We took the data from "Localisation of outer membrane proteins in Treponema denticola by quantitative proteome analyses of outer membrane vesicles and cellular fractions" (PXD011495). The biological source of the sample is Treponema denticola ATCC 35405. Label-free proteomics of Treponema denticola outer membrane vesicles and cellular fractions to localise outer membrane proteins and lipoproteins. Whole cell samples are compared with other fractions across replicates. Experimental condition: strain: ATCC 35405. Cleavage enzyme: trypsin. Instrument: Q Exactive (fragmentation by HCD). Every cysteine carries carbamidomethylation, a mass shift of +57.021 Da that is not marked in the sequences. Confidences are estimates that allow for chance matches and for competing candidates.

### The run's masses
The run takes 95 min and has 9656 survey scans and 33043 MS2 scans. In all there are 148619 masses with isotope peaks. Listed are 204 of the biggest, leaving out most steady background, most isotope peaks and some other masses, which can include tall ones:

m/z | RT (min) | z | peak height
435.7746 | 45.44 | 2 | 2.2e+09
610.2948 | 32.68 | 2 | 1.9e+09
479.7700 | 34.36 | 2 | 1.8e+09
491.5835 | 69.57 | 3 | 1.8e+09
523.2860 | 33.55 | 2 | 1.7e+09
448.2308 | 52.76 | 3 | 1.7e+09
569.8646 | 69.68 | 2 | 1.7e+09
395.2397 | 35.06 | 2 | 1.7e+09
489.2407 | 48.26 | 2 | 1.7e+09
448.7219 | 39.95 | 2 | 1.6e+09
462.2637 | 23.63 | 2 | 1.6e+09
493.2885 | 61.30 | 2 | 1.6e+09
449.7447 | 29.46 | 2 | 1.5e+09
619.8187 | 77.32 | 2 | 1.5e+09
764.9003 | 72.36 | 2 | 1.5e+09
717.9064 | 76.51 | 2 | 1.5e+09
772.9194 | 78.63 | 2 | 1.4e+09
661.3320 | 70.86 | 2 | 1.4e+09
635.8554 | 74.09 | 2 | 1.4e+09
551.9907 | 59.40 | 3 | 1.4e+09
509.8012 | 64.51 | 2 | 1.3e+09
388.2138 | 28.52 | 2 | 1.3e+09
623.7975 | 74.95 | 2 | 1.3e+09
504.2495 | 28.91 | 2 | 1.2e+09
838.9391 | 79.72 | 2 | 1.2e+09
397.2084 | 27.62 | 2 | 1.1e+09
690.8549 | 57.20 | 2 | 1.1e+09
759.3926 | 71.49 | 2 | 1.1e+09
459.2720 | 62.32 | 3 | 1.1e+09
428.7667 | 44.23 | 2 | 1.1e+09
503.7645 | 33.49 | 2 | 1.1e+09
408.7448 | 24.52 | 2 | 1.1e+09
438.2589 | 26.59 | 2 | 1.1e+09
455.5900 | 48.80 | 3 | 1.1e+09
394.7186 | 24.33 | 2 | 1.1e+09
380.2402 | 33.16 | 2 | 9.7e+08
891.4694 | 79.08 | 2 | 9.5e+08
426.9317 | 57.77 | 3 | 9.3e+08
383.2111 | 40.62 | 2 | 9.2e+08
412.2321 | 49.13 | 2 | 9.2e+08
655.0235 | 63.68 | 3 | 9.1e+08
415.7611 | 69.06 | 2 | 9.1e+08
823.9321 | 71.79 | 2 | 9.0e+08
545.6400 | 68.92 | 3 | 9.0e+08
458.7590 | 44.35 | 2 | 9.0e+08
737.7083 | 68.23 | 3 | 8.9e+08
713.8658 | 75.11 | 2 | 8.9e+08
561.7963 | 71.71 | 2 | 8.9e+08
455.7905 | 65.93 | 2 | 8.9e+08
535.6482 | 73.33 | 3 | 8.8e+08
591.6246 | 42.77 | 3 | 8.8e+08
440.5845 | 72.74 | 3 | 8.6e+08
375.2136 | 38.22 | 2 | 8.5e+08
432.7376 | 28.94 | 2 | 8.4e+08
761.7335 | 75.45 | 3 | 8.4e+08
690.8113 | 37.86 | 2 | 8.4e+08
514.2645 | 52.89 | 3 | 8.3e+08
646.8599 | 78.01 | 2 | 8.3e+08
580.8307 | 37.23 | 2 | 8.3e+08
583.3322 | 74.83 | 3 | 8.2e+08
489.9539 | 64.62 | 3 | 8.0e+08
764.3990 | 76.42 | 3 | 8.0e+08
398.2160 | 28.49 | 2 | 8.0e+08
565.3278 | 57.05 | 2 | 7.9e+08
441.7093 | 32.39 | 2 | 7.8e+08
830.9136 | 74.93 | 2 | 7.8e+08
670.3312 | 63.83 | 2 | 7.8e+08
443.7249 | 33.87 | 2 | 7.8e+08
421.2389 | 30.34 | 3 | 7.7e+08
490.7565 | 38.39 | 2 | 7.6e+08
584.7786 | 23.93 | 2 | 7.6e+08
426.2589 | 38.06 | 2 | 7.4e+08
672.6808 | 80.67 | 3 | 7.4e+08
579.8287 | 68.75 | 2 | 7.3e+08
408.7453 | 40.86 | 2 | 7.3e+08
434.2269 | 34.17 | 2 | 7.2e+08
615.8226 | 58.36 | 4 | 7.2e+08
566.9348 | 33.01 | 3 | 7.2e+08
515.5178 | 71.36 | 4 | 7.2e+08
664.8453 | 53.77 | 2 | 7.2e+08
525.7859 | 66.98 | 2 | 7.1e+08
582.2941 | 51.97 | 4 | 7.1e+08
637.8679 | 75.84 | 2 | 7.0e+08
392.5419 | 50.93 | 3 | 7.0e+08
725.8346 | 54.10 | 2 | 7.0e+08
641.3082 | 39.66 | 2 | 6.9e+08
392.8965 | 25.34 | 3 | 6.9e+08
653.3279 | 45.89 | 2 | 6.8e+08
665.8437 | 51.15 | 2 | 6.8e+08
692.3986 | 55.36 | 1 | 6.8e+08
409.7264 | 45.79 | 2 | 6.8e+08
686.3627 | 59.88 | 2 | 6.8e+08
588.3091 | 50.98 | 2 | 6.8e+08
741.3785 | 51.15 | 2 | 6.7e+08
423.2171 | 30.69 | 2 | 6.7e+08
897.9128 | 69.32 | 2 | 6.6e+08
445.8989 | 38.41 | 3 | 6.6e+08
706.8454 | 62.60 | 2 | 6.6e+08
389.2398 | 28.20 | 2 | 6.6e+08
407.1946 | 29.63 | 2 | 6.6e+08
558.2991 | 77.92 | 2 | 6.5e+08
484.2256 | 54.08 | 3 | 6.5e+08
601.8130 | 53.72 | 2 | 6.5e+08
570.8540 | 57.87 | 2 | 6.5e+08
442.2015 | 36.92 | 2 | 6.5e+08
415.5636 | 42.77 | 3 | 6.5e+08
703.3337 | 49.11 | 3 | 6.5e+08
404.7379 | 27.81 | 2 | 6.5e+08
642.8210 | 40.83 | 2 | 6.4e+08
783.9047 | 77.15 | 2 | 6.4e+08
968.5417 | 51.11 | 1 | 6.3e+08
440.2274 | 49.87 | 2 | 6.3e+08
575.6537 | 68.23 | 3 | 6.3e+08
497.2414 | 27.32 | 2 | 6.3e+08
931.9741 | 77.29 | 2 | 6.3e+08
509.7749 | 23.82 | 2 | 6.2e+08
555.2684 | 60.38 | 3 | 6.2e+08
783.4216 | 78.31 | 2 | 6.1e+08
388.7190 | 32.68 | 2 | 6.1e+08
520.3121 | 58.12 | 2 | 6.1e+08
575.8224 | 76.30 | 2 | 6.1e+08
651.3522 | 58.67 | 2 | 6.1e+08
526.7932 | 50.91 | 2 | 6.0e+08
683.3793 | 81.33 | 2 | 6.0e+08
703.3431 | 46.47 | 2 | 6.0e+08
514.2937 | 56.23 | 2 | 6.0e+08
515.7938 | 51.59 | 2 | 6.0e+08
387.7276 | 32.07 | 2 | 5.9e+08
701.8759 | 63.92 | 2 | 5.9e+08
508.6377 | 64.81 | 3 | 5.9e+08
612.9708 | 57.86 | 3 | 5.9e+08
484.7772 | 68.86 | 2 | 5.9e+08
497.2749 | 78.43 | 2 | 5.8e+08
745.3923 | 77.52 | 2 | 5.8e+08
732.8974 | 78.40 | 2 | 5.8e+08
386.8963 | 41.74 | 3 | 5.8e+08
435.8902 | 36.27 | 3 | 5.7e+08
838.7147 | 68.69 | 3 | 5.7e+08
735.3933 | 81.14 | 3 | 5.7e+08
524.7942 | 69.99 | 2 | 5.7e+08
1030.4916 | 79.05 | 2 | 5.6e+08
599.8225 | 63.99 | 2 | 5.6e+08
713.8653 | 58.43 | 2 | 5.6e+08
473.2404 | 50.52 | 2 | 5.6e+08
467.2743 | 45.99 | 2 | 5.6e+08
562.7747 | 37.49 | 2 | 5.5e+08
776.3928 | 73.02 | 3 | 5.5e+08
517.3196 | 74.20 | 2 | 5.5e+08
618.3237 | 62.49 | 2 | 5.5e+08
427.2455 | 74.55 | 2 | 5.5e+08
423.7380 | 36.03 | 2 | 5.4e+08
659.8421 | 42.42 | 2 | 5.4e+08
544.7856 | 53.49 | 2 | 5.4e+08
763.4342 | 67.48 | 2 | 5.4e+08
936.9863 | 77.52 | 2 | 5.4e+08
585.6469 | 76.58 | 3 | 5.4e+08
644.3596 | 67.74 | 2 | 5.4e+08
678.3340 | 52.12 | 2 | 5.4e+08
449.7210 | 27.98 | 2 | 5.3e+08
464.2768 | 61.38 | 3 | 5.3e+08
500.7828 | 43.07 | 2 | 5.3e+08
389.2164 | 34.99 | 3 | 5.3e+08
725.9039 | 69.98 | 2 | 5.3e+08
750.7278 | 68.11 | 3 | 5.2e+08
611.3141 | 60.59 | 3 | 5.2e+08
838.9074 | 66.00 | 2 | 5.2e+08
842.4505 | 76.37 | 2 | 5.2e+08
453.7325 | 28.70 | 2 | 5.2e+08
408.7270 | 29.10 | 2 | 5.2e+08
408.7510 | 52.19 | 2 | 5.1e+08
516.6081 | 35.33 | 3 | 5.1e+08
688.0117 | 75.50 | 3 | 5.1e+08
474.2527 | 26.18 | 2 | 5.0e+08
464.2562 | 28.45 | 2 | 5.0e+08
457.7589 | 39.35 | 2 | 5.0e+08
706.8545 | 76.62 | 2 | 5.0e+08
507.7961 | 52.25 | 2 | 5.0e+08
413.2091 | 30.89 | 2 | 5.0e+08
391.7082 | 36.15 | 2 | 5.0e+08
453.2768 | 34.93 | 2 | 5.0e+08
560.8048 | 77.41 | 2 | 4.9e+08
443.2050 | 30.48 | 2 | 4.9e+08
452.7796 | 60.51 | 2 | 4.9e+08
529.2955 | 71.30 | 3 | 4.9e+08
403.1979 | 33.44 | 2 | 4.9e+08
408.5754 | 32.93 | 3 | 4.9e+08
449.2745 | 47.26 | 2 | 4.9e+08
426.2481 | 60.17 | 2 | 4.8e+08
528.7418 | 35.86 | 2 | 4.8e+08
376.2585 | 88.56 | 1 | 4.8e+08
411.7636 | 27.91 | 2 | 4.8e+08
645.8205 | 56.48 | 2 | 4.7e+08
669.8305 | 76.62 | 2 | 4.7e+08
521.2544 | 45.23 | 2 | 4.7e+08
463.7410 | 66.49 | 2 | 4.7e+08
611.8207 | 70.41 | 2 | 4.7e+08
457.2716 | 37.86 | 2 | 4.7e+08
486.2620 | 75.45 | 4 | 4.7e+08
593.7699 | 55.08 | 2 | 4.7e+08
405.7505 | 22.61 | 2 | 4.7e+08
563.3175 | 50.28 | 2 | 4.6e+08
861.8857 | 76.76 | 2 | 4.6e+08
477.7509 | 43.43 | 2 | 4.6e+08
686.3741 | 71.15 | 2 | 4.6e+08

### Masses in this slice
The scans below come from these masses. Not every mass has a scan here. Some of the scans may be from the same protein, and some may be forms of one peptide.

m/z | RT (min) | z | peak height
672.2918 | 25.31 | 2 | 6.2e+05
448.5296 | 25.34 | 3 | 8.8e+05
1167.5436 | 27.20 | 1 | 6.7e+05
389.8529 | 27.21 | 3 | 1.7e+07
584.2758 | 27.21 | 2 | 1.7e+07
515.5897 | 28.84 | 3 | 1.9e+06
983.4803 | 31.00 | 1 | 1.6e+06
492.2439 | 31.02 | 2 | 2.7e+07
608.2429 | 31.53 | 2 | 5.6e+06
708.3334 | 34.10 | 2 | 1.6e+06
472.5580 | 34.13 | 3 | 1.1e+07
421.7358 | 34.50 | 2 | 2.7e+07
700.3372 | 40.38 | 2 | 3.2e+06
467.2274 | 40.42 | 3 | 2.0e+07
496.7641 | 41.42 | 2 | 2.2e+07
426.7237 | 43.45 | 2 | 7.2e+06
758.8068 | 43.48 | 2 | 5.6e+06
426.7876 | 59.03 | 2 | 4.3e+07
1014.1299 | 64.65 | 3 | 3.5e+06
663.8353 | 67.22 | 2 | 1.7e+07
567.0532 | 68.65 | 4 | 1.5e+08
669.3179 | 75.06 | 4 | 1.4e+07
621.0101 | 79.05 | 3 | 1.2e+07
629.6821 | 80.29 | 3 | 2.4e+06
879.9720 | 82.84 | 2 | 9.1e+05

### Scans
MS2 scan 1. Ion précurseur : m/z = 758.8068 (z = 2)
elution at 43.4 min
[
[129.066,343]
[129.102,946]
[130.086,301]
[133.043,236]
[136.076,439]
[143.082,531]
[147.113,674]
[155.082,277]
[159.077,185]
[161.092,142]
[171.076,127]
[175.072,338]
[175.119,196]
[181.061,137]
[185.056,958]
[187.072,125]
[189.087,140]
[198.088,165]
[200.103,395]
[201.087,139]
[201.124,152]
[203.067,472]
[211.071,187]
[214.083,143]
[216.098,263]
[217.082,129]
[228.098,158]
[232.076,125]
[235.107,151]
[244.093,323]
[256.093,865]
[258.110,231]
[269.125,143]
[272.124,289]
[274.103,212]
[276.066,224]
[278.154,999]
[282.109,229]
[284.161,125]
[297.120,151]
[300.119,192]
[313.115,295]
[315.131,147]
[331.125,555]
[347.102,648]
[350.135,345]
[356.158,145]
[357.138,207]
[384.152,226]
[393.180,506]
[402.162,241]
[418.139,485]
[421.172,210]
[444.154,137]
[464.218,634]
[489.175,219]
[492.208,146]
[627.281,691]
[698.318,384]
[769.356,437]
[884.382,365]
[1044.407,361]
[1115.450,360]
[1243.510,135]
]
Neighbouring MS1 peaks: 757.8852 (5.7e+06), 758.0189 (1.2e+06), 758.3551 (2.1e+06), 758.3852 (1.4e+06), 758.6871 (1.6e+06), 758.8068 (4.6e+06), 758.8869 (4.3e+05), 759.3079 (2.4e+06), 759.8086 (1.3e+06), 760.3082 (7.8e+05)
Possible sequences:
  DSAGAACDAAYADMK (0.99)
Ion assignments: y2 (278.15); b2-18 (185.06); y1-18 (129.10); b3-18 (256.09); y5 (627.28); y1 (147.11); int ACD (347.10); y4 (464.22); b4 (331.13); int AA (143.08); y3 (393.18); int AACD (418.14); b2 (203.07); immonium Y (136.08); y7 (769.36); int AGA (200.10); y6 (698.32); y8 (884.38); y9 (1044.41); y10 (1115.45); int YAD (350.14); int AG (129.07); a2 (175.07); y1-17 (130.09); b4-18 (313.12); int SAG (216.10); b5 (402.16); immonium C(cam) (133.04); int DAA (258.11); b5-18 (384.15); int CD (276.07); b3 (274.10); int DAAY (421.17); int SA (159.08); int SAG-18 (198.09); int AY (235.11); y12 (1243.51); int DA (187.07); int AC (232.08)

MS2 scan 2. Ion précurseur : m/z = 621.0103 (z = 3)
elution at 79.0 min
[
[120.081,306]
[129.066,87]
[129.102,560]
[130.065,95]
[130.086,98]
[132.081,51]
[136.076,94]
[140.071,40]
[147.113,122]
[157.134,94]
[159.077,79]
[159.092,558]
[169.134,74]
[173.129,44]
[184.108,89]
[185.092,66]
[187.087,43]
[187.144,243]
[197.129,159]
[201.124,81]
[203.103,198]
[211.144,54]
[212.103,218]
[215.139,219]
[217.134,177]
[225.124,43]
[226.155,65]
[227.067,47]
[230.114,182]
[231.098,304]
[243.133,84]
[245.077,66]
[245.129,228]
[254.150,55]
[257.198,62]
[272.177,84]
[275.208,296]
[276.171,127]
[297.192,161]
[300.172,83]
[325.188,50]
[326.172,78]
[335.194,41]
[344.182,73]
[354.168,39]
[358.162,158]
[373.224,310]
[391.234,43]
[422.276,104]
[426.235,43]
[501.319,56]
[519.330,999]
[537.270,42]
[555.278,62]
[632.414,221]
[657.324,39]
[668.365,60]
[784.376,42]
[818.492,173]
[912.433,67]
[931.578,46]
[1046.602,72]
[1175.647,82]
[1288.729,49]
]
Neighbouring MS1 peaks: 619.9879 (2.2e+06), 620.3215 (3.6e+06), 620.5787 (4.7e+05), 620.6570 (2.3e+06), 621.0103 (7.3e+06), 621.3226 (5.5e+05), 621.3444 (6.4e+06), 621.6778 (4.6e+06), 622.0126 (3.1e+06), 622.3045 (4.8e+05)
Possible sequences:
  AGTLTELEDIWLPFKK (0.99)
Ion assignments: y4 (519.33); y1-18 (129.10); immonium W (159.09); int PFK (373.22); immonium F (120.08); int TE (231.10); y2 (275.21); int TL-28 (187.14); int PF (245.13); y5 (632.41); int TL (215.14); b3-18 (212.10); int TE-28 (203.10); b3 (230.11); int PF-28 (217.13); y6 (818.49); int TL-18 (197.13); int LED (358.16); int FK (276.17); y1 (147.11); y3 (422.28); y1-17 (130.09); b2 (129.07); int EL (243.13); int IW-28 (272.18); int IW (300.17); y9 (1175.65); int GT (159.08); int LTE-18 (326.17); int LTE (344.18); y8 (1046.60); b9-18 (912.43); int ED (245.08); b6-18 (555.28); y2-18 (257.20); b7-18 (668.37); y4-18 (501.32); int LP (211.14); b4-18 (325.19); y10 (1288.73); int ED-18 (227.07); y7 (931.58); int EL-18 (225.12); b5-18 (426.24)

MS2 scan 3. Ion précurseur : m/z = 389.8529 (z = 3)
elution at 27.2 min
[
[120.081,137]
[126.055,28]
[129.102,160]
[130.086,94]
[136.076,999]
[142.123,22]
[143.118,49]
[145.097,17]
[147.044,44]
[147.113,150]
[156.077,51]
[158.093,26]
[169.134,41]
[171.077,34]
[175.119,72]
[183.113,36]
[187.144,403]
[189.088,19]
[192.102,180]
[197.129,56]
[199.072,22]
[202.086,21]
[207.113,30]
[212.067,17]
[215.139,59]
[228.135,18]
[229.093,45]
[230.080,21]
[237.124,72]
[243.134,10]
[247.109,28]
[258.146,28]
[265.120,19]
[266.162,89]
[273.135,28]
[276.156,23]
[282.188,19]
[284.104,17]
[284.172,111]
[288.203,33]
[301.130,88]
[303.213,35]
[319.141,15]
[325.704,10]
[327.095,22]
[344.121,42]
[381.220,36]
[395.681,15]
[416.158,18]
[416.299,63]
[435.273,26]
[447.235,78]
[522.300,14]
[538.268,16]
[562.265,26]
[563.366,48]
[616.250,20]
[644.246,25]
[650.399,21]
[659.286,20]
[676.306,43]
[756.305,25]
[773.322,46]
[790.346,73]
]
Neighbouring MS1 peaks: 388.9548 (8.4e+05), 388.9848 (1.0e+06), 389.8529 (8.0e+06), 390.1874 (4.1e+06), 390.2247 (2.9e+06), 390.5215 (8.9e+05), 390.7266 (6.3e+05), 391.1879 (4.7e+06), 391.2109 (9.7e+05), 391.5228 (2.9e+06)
Possible sequences:
  YTLNNDYHK (0.99)
Ion assignments: immonium Y (136.08); int TL-28 (187.14); y1-18 (129.10); y1 (147.11); y2 (284.17); y1-17 (130.09); y2-18 (266.16); int YH (301.13); y3 (447.24); y6 (790.35); a2 (237.12); int TL (215.14); int TL-18 (197.13); y6-17 (773.32); int NN (229.09); y5 (676.31); int NND (344.12); int YH-28 (273.14); b2-18 (247.11); y4 (562.27); y5-17 (659.29); b2 (265.12); int LN (228.14); int DYH (416.16); y6^2 (395.68)

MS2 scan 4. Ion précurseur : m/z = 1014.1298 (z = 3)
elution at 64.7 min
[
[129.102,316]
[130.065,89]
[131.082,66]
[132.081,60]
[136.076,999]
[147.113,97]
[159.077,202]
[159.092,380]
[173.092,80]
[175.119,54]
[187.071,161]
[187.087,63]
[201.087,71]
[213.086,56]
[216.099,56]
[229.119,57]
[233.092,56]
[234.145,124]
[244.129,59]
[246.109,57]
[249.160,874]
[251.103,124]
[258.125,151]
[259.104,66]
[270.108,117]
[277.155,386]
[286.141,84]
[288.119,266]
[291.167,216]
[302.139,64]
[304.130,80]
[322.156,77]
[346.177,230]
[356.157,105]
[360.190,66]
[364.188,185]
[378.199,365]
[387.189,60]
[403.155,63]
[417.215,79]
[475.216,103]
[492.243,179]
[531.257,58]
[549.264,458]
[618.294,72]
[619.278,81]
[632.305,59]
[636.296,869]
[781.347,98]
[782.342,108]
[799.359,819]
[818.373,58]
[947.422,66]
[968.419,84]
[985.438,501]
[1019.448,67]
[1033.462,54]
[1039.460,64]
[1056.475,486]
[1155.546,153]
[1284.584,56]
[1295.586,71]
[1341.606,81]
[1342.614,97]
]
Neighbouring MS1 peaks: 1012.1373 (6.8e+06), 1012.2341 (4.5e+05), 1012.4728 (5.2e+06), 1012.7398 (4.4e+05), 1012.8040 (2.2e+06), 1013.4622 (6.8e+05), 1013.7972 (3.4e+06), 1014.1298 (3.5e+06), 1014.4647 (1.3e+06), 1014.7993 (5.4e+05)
Possible sequences:
  LYSASGATDKWDTAETGEVAWYSGNSGSK with an M+2 precursor (0.99)
Ion assignments: immonium Y (136.08); a2 (249.16); y7 (636.30); y8 (799.36); y9 (985.44); y10 (1056.48); y6 (549.26); b2 (277.16); immonium W (159.09); y4 (378.20); y1-18 (129.10); int ATD (288.12); b3-18 (346.18); y3 (291.17); int SA (159.08); b3 (364.19); y5 (492.24); int GE (187.07); y11 (1155.55); int AW (258.13); int YS (251.10); y2 (234.15); int ATD-18 (270.11); y5-17 (475.22); y8-18 (781.35); y13+i (1342.61); y1 (147.11); y9-17 (968.42); int GEV (286.14); y13 (1341.61); int AT (173.09); b4-18 (417.22); b12 (1295.59); int AE (201.09); int SGN (259.10); int SA-28 (131.08); y4-18 (360.19); int TGEV (387.19); b7-18 (632.31); int DK (244.13); y6-18 (531.26); int SAS (246.11); int EV (229.12); int ASG (216.10); y12 (1284.58); int YS-18 (233.09)

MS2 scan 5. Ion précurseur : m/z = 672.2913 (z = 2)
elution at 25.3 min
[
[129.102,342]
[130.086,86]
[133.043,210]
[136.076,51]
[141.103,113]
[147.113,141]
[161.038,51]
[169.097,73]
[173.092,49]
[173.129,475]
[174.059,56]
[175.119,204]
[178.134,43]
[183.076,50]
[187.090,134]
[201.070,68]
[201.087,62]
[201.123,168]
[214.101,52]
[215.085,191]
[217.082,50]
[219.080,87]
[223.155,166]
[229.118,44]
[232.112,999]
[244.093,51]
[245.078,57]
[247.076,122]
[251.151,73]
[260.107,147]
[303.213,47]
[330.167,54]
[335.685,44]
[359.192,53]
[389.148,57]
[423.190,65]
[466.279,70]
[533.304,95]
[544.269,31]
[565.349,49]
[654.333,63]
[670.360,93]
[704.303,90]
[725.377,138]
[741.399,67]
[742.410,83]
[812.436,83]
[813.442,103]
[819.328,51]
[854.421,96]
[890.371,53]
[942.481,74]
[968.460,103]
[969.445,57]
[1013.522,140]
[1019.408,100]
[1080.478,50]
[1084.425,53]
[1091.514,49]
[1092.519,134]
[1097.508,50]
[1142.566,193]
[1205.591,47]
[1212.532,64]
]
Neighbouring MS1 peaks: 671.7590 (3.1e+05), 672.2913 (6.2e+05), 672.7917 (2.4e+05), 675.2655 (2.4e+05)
Possible sequences:
  MDENECVYRK (0.99)
Ion assignments: y1-18 (129.10); immonium C(cam) (133.04); y1 (147.11); y5 (725.38); b2 (247.08); y7 (968.46); y6 (854.42); a2 (219.08); y1-17 (130.09); y3 (466.28); y9 (1212.53); immonium Y (136.08); y8 (1097.51); y8-17 (1080.48); y4 (565.35); y2 (303.21)

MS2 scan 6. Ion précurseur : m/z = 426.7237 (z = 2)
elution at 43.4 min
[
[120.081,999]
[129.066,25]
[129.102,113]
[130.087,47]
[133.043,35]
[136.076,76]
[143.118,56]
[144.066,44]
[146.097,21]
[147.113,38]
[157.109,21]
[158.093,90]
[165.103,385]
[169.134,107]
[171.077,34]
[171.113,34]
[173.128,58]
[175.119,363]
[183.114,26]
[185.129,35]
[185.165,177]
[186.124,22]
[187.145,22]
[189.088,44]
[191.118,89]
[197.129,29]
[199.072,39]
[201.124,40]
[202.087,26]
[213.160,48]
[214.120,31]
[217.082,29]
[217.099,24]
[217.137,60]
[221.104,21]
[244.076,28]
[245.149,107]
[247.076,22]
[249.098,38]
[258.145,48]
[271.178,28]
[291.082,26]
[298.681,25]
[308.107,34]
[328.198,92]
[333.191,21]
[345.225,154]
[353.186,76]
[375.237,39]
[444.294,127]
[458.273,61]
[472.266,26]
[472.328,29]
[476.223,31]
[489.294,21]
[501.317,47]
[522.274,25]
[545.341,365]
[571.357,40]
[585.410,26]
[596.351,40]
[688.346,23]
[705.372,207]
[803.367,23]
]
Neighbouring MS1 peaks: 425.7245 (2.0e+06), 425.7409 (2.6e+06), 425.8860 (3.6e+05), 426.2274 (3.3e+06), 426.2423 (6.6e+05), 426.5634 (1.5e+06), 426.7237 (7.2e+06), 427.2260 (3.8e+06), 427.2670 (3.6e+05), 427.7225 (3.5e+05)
Possible sequences:
  FCTVGLR (0.99)
Ion assignments: immonium F (120.08); y5 (545.34); y1 (175.12); y6 (705.37); y3 (345.23); y4 (444.29); y3-17 (328.20); y1-17 (158.09); y6^2 (353.19); int TV-28 (173.13); int GL-28 (143.12); int TVG (258.15); int TV (201.12); immonium C(cam) (133.04); b2 (308.11); int GL (171.11); y2-17 (271.18); int TV-18 (183.11); y6-17 (688.35); y1-18 (157.11)

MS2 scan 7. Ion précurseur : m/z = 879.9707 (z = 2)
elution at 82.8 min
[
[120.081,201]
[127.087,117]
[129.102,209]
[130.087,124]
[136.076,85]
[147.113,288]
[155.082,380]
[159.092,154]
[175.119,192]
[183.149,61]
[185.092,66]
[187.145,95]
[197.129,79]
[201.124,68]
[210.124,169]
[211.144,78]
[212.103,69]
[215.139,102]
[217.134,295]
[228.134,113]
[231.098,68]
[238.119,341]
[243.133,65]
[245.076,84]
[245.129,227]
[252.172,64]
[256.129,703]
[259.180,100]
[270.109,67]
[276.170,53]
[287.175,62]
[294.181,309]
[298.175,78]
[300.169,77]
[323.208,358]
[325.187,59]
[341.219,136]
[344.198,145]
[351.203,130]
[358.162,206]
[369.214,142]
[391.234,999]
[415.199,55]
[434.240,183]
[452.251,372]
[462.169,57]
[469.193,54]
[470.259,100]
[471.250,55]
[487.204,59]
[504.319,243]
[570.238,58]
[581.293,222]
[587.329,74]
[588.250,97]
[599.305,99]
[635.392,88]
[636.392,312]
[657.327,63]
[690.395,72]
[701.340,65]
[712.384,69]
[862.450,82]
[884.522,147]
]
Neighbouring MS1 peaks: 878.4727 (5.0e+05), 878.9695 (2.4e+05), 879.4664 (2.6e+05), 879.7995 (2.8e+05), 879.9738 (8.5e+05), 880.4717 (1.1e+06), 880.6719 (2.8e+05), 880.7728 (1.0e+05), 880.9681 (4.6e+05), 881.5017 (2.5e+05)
Possible sequences:
  (+26)-AGTLTELEDIWLPFK (0.90)
Ion assignments: y3 (391.23); b3 (256.13); b2 (155.08); b5-18 (452.25); b3-18 (238.12); y2 (294.18); int PF-28 (217.13); y1 (147.11); y4 (504.32); int PF (245.13); b6-18 (581.29); y1-18 (129.10); int LED (358.16); immonium F (120.08); immonium W (159.09); b4 (369.21); a4 (341.22); b4-18 (351.20); y1-17 (130.09); a2 (127.09); a3 (228.13); int TL (215.14); b5 (470.26); b6 (599.31); int TL-28 (187.15); int ED (245.08); int TL-18 (197.13); int LP (211.14); int IW (300.17); y5 (690.40); b7 (712.38); int TE (231.10); int EL (243.13); int LP-28 (183.15); int ELED (487.20); int DIW (415.20); y2-18 (276.17)

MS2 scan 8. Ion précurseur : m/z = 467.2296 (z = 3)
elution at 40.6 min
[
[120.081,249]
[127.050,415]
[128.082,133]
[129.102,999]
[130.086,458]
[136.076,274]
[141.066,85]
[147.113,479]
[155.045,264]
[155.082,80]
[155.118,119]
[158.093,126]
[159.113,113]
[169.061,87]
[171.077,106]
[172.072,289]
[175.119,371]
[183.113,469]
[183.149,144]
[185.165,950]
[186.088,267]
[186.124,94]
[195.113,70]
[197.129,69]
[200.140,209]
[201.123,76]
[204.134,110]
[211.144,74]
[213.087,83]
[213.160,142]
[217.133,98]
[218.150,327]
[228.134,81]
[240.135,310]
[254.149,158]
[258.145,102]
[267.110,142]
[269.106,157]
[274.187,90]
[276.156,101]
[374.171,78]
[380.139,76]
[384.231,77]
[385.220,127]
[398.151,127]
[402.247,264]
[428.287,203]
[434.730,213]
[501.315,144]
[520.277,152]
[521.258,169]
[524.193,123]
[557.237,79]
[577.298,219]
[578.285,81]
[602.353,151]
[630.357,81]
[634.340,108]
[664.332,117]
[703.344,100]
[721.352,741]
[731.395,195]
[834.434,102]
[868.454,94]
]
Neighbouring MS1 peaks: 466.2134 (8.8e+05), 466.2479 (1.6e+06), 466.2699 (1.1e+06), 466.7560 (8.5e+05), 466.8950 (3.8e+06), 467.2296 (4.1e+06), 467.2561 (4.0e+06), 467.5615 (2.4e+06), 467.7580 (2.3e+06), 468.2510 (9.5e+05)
Possible sequences:
  EMHGSLDEVQVR (0.90)
  GNLDMHESSPLAK with an M+1 precursor (0.05)
The evidence is split between these peptides.
Ion assignments for the first candidate: y1 (175.12); y3 (402.25); y4 (501.32); y3-17 (385.22); b3 (398.15); y1-17 (158.09); b5-18 (524.19); y2 (274.19); y5 (630.36); b3-18 (380.14)
Likely co-fragmented peptide: VIGSGPFEK [z=2] - y1 (147.11); b2 (213.16); y2 (276.16); y4 (520.28); y5 (577.30); y6 (664.33); y7 (721.35); y8 (834.43)

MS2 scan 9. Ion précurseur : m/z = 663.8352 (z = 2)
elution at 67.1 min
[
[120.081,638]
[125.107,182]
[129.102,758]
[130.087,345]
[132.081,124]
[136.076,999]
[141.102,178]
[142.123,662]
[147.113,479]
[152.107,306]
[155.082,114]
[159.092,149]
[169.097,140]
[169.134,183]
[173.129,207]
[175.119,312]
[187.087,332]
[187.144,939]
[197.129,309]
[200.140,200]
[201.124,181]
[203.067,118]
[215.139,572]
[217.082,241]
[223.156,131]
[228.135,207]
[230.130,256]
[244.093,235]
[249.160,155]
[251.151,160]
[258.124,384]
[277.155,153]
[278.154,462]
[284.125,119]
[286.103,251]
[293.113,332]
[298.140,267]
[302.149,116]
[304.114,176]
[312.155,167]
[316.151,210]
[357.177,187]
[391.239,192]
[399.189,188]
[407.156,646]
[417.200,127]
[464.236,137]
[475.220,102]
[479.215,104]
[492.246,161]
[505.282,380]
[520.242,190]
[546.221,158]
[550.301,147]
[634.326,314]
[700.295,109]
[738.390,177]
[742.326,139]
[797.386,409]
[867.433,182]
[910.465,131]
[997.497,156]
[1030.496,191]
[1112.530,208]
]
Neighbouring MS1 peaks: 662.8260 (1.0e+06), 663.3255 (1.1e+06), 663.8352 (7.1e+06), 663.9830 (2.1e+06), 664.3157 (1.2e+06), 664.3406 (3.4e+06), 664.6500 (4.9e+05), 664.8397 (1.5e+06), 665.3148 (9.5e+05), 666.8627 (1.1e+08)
Possible sequences:
  LTDSLYENIMK (0.99)
Ion assignments: immonium Y (136.08); a2 (187.14); y1-18 (129.10); int YEN (407.16); b2 (215.14); y1 (147.11); y2 (278.15); y6 (797.39); y4 (505.28); y1-17 (130.09); y5 (634.33); b2-18 (197.13); int DSL-18 (298.14); int TDS-18 (286.10); int DSL (316.15); y9 (1112.53); y3 (391.24); int LYEN (520.24); int ENI (357.18); int TDS (304.11); b3-18 (312.16); y8 (997.50); y7 (910.47); b4 (417.20); int DSLY (479.22)

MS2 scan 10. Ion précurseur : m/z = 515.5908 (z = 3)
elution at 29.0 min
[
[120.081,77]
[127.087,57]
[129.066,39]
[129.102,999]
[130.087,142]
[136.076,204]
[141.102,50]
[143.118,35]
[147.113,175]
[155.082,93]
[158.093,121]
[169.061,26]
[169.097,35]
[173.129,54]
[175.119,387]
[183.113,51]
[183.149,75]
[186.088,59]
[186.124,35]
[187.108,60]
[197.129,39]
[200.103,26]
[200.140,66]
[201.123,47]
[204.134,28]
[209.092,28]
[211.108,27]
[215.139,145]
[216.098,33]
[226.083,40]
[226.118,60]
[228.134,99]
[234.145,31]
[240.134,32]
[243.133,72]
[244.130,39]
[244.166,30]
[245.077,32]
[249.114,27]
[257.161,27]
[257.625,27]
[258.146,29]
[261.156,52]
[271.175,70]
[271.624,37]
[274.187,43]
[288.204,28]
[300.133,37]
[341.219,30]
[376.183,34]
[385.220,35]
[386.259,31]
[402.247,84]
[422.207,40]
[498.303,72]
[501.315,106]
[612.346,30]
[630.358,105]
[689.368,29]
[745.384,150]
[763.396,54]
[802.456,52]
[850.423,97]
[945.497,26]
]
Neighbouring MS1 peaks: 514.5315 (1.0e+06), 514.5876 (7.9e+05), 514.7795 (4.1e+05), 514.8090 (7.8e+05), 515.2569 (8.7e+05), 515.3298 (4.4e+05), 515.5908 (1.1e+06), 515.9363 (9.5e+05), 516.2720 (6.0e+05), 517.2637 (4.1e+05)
Possible sequences:
  KEM(ox)HGSLDEVQVR with an M+1 precursor (0.98)
Ion assignments: y1 (175.12); y6 (745.38); y1-17 (158.09); y4 (501.32); y5 (630.36); y3 (402.25); y2 (274.19); b5^2 (300.13); b4^2 (271.62); y3-17 (385.22); b2-18 (240.13); y5-18 (612.35); b2 (258.15); y2-17 (257.16); y8 (945.50)

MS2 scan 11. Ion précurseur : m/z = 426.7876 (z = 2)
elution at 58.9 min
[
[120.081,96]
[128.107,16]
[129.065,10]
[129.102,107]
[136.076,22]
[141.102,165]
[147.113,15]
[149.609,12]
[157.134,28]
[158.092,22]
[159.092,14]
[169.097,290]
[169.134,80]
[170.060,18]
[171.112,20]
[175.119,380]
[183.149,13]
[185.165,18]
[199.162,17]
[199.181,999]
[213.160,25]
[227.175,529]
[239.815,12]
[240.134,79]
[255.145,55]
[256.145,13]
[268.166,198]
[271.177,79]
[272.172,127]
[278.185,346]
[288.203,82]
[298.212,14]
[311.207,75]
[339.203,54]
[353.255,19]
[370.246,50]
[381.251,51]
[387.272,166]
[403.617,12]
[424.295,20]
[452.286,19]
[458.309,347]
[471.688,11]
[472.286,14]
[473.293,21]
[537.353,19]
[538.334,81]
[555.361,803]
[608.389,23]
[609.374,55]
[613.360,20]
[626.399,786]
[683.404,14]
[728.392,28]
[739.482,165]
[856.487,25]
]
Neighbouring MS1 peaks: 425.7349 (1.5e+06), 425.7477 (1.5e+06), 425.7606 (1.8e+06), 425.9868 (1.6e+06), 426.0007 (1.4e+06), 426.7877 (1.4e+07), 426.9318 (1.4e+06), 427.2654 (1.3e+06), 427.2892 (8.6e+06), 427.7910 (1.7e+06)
Possible sequences:
  LLAPAVLR (0.99)
Ion assignments: a2 (199.18); y5 (555.36); y6 (626.40); b2 (227.18); y1 (175.12); y4 (458.31); y5^2 (278.19); int AP (169.10); int PAV (268.17); y3 (387.27); int AP-28 (141.10); y7 (739.48); y2 (288.20); y5-17 (538.33); y2-17 (271.18); int APA (240.13); y6-17 (609.37); int APAV (339.20); int PAVL (381.25); y7^2 (370.25); int VL (213.16); y1-17 (158.09); int AV (171.11); int VL-28 (185.17); b3 (298.21)

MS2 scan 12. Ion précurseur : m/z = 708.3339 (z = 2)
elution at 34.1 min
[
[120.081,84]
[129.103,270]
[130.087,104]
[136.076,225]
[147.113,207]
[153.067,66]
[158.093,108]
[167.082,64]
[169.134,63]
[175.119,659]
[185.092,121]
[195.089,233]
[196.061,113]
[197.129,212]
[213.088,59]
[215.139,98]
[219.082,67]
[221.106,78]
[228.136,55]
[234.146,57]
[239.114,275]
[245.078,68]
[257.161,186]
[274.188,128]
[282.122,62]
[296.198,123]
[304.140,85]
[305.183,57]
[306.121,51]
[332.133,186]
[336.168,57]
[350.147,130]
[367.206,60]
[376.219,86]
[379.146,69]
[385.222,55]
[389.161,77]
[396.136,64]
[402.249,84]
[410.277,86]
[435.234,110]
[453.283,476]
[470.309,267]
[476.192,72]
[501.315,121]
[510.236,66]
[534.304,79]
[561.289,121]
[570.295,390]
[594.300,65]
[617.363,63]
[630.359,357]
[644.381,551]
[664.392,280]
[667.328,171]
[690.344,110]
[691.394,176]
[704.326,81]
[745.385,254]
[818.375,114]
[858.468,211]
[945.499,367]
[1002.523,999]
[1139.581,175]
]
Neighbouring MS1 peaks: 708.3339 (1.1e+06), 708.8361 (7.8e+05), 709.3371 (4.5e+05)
Relative to scan 8, the neutral mass is about 15.99 Da heavier. The peaks in common include that scan's y1, y2, y3, y4 and y5.
Possible sequences:
  EM(ox)HGSLDEVQVR (0.99)
Ion assignments: y9 (1002.52); y1 (175.12); y10^2 (570.30); y8 (945.50); y5 (630.36); y6 (745.39); int HG (195.09); y7 (858.47); y2-17 (257.16); y10 (1139.58); b3-64 (350.15); y2 (274.19); y4 (501.32); y10-18^2 (561.29); y1-17 (158.09); y3 (402.25); int DE (245.08); b3-18 (396.14); int HGS (282.12); b2-64 (213.09); int VQ (228.14); y3-17 (385.22)

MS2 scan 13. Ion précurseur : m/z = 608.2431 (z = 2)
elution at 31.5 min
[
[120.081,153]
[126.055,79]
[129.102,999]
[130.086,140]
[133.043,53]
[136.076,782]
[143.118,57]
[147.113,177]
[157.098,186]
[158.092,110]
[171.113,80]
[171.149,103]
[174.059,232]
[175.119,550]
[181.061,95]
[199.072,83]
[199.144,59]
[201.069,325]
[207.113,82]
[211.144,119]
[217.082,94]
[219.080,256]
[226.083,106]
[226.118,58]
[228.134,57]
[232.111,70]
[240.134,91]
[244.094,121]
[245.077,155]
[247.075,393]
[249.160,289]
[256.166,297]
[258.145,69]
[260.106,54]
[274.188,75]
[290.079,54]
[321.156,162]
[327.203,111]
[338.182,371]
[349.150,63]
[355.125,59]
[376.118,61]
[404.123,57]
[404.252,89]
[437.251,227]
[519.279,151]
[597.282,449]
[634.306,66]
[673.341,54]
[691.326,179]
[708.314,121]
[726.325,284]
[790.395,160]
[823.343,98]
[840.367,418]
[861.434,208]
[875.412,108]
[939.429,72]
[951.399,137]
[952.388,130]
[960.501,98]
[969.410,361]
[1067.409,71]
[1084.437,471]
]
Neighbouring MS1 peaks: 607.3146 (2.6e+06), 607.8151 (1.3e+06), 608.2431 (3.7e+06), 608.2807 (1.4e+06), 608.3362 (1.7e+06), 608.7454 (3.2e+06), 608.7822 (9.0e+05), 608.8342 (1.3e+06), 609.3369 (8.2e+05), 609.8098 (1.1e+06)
Relative to scan 5, this peptide measures about 128.10 Da lighter. The peaks in common include scan 5's b2. Shifted by that mass: scan 5's y2 to 175.12 (y1 here), y3 to 338.18 (y2 here), y4 to 437.25 (y3 here), y5 to 597.28 (y4 here), y6 to 726.33 (y5 here).
Possible sequences:
  MDENECVYR (0.99)
Ion assignments: immonium Y (136.08); y1 (175.12); y8 (1084.44); y4 (597.28); y6 (840.37); b2 (247.08); y2 (338.18); y7 (969.41); y5 (726.33); a2 (219.08); y3 (437.25); y2-17 (321.16); int DE (245.08); y7-18 (951.40); y7-17 (952.39); y5-18 (708.31); int EN (244.09); y1-17 (158.09); int EN-18 (226.08); y6-17 (823.34); int DE-28 (217.08); y8-17 (1067.41); int CV-28 (232.11); b3 (376.12); int NEC (404.12); int CV (260.11); int EC (290.08); immonium C(cam) (133.04)

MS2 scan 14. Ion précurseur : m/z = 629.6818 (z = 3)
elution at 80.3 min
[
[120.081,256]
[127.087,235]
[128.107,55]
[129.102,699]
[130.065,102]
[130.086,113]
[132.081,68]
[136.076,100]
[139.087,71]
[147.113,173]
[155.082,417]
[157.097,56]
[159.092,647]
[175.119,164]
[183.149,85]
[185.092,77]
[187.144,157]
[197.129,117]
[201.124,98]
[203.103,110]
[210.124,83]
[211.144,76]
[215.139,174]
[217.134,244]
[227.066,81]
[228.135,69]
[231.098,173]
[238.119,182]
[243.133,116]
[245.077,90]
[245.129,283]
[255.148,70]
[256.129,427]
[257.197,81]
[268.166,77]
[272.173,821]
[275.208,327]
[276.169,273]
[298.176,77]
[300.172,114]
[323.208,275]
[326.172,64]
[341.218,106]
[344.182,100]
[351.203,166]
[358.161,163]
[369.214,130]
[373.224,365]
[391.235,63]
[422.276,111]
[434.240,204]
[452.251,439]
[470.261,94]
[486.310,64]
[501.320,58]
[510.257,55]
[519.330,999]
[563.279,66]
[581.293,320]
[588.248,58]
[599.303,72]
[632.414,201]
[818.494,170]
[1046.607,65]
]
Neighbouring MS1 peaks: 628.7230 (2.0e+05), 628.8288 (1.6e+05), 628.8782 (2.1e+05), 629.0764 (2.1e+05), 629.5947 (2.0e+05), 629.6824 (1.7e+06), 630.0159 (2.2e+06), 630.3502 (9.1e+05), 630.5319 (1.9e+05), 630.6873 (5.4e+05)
Relative to scan 2, this peptide measures about 26.01 Da heavier. The peaks in common include that scan's y1, y2, y3, y4, y5, y6 and y8. Moved by the same mass: scan 2's b2 to 155.08, b3 to 256.13.
Possible sequences:
  (+26)-AGTLTELEDIWLPFKK (0.90)
Ion assignments: y4 (519.33); y1-18 (129.10); immonium W (159.09); b5-18 (452.25); b3 (256.13); b2 (155.08); int PFK (373.22); y2 (275.21); b6-18 (581.29); int PF (245.13); int FK (276.17); immonium F (120.08); int PF-28 (217.13); a2 (127.09); y5 (632.41); b3-18 (238.12); int TL (215.14); int TE (231.10); y1 (147.11); y6 (818.49); b4-18 (351.20); int LED (358.16); int TL-28 (187.14); b4 (369.21); int TL-18 (197.13); int EL (243.13); int IW (300.17); y1-17 (130.09); y3 (422.28); int TE-28 (203.10); a4 (341.22); int LTE (344.18); b5 (470.26); int ED (245.08); int LP-28 (183.15); y2-18 (257.20); int ED-18 (227.07); int LP (211.14); b6 (599.30); a3 (228.14); y8 (1046.61); int LTE-18 (326.17); int LPFK (486.31); y4-18 (501.32)

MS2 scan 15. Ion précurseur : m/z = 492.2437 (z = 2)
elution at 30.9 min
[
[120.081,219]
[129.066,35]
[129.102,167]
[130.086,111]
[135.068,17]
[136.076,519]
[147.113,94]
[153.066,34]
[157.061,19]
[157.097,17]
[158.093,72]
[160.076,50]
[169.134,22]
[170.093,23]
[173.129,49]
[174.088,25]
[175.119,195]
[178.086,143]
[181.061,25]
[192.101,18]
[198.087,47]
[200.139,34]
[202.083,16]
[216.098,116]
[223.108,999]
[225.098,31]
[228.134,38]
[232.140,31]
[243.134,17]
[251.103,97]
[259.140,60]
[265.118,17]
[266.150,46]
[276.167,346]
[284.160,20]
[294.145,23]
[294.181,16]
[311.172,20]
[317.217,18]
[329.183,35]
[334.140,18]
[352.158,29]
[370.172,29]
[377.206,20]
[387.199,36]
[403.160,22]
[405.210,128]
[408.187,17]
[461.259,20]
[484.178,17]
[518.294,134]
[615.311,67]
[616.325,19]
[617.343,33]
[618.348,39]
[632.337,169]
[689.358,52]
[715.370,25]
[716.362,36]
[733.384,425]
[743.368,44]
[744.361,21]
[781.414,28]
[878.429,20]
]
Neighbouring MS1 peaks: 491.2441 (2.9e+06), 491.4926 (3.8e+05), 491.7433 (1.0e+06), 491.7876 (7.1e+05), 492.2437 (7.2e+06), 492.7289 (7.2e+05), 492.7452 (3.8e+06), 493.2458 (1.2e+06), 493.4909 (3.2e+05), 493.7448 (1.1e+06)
Possible sequences:
  SYTNLETR (0.99)
Ion assignments: a2 (223.11); immonium Y (136.08); y6 (733.38); y2 (276.17); y1 (175.12); y5 (632.34); y4 (518.29); y3 (405.21); int TN (216.10); b2 (251.10); y1-17 (158.09); y5-17 (615.31); y2-17 (259.14); int TN-18 (198.09); int NL (228.13); y6-17 (716.36); y3-18 (387.20); int TNL (329.18); int NL-28 (200.14); y6-18 (715.37); int TNL-18 (311.17); y7-18 (878.43); b3-18 (334.14); int LE (243.13); int YT (265.12)

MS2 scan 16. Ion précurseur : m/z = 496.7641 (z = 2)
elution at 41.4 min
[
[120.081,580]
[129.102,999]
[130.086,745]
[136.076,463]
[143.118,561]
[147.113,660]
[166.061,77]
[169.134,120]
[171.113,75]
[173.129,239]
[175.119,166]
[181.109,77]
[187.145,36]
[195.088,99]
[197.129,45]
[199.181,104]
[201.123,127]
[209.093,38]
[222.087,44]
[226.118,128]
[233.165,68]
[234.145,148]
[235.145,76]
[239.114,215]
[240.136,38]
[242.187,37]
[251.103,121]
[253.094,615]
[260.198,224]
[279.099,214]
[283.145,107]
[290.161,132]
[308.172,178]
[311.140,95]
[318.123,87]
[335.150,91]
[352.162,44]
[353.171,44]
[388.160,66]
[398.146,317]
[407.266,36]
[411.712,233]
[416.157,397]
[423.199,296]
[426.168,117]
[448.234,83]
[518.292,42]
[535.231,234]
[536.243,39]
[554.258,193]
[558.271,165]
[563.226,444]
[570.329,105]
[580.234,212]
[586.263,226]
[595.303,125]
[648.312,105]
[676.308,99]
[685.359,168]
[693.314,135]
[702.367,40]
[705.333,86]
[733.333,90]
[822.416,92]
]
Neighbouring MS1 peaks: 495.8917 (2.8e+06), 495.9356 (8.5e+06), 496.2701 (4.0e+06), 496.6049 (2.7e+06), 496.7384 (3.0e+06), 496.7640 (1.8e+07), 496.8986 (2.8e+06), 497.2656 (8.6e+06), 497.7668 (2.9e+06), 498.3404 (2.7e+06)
Possible sequences:
  AVHDYFIK (0.99)
Ion assignments: y1-18 (129.10); y1-17 (130.09); y1 (147.11); int HD (253.09); immonium F (120.08); a2 (143.12); immonium Y (136.08); int HDYF (563.23); int HDY (416.16); b4 (423.20); y6^2 (411.71); b5 (586.26); y2 (260.20); int DY (279.10); b3 (308.17); y5 (685.36); a5 (558.27); b3-18 (290.16); int DY-28 (251.10); int DYF (426.17); int YF-28 (283.15); y4 (570.33); int YF (311.14); y6 (822.42); b6 (733.33); a6 (705.33); b2 (171.11); int VHD (352.16); y2-18 (242.19); y3 (407.27)

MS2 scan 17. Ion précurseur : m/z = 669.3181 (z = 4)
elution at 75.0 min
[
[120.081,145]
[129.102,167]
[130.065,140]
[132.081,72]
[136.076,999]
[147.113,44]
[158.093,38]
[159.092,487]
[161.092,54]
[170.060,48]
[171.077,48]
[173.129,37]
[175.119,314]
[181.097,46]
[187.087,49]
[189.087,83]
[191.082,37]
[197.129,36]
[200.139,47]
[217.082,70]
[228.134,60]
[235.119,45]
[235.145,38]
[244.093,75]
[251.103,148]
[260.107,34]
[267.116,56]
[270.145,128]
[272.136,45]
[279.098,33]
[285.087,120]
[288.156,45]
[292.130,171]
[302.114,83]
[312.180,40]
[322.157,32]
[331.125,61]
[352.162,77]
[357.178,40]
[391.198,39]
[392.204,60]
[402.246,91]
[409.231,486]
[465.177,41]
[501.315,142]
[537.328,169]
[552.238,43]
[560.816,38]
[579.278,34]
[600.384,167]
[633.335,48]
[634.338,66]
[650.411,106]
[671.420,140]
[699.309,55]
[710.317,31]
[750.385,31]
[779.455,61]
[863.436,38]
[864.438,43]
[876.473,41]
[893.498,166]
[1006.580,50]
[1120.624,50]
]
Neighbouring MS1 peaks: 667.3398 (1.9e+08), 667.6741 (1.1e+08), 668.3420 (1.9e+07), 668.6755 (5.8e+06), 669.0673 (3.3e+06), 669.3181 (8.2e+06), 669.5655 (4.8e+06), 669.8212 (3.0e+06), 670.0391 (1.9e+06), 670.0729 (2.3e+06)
Possible sequences:
  TSVYQMYWDYSENLNEIKPHR with an M+1 precursor (0.99)
Ion assignments: immonium Y (136.08); immonium W (159.09); y3 (409.23); y1 (175.12); int YQ (292.13); y4 (537.33); y7 (893.50); int YS (251.10); b3-18 (270.15); y5 (650.41); int WD (302.11); b2 (189.09); int EN (244.09); int SE (217.08); int SEN (331.13); y6 (779.46); int NL (228.13); y3-17 (392.20); a2 (161.09); y8 (1006.58); y9 (1120.62); b2-18 (171.08); int NL-28 (200.14); b3 (288.16); int PH (235.12); y7-17 (876.47); int YWD (465.18); y2 (312.18); int ENL (357.18); int VYQ (391.20); y1-17 (158.09); y9^2 (560.82); int QM (260.11); b5 (579.28); int DY (279.10); y12^2 (750.39); b6 (710.32)

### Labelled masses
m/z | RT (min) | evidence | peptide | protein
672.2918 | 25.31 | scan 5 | MDENECVYRK | Lipoprotein, putative (Q73PG6)
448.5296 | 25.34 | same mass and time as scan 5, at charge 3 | MDENECVYRK | Lipoprotein, putative (Q73PG6)
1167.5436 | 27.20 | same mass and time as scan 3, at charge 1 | YTLNNDYHK | Tex protein, putative (Q73NY8)
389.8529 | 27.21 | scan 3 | YTLNNDYHK | Tex protein, putative (Q73NY8)
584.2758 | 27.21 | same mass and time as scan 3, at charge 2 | YTLNNDYHK | Tex protein, putative (Q73NY8)
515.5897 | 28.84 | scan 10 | KEM(ox)HGSLDEVQVR with an M+1 precursor | Tex protein, putative (Q73NY8)
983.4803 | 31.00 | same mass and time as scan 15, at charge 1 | SYTNLETR | Tex protein, putative (Q73NY8)
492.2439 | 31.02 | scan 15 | SYTNLETR | Tex protein, putative (Q73NY8)
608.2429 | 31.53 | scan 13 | MDENECVYR | Lipoprotein, putative (Q73PG6)
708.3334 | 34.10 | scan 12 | EM(ox)HGSLDEVQVR | Tex protein, putative (Q73NY8)
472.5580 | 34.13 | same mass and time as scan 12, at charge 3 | EM(ox)HGSLDEVQVR | Tex protein, putative (Q73NY8)
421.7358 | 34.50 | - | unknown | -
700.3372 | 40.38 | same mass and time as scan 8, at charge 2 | EMHGSLDEVQVR | Tex protein, putative (Q73NY8)
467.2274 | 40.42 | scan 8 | EMHGSLDEVQVR | Tex protein, putative (Q73NY8)
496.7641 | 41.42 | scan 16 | AVHDYFIK | Tex protein, putative (Q73NY8)
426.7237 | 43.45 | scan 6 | FCTVGLR | Lipoprotein, putative (Q73PG6)
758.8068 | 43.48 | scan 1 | DSAGAACDAAYADMK | Lipoprotein, putative (Q73PG6)
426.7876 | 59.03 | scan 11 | LLAPAVLR | Tex protein, putative (Q73NY8)
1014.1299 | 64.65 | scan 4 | LYSASGATDKWDTAETGEVAWYSGNSGSK with an M+2 precursor | Lipoprotein, putative (Q73PG6)
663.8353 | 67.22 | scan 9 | LTDSLYENIMK | Tex protein, putative (Q73NY8)
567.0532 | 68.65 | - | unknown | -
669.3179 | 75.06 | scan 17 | TSVYQMYWDYSENLNEIKPHR with an M+1 precursor | Tex protein, putative (Q73NY8)
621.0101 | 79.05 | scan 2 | AGTLTELEDIWLPFKK | Tex protein, putative (Q73NY8)
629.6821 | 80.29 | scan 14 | (+26)-AGTLTELEDIWLPFKK | Tex protein, putative (Q73NY8)
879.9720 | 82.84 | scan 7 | (+26)-AGTLTELEDIWLPFK | Tex protein, putative (Q73NY8)

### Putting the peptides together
- Scans 1, 4, 5, 6 and 13: 5 peptides of Lipoprotein, putative (TDE_0833, Q73PG6). These scans cover residues 154-163, 174-188, 225-253 and 315-321 of its 341 residues.
- Scans 2, 3, 7, 8, 9, 10, 11, 12, 14, 15, 16 and 17: 10 peptides of Tex protein, putative (TDE_1012, Q73NY8). These scans cover residues 54-66, 74-81, 95-121, 196-203, 220-240, 272-280 and 290-297 of its 817 residues.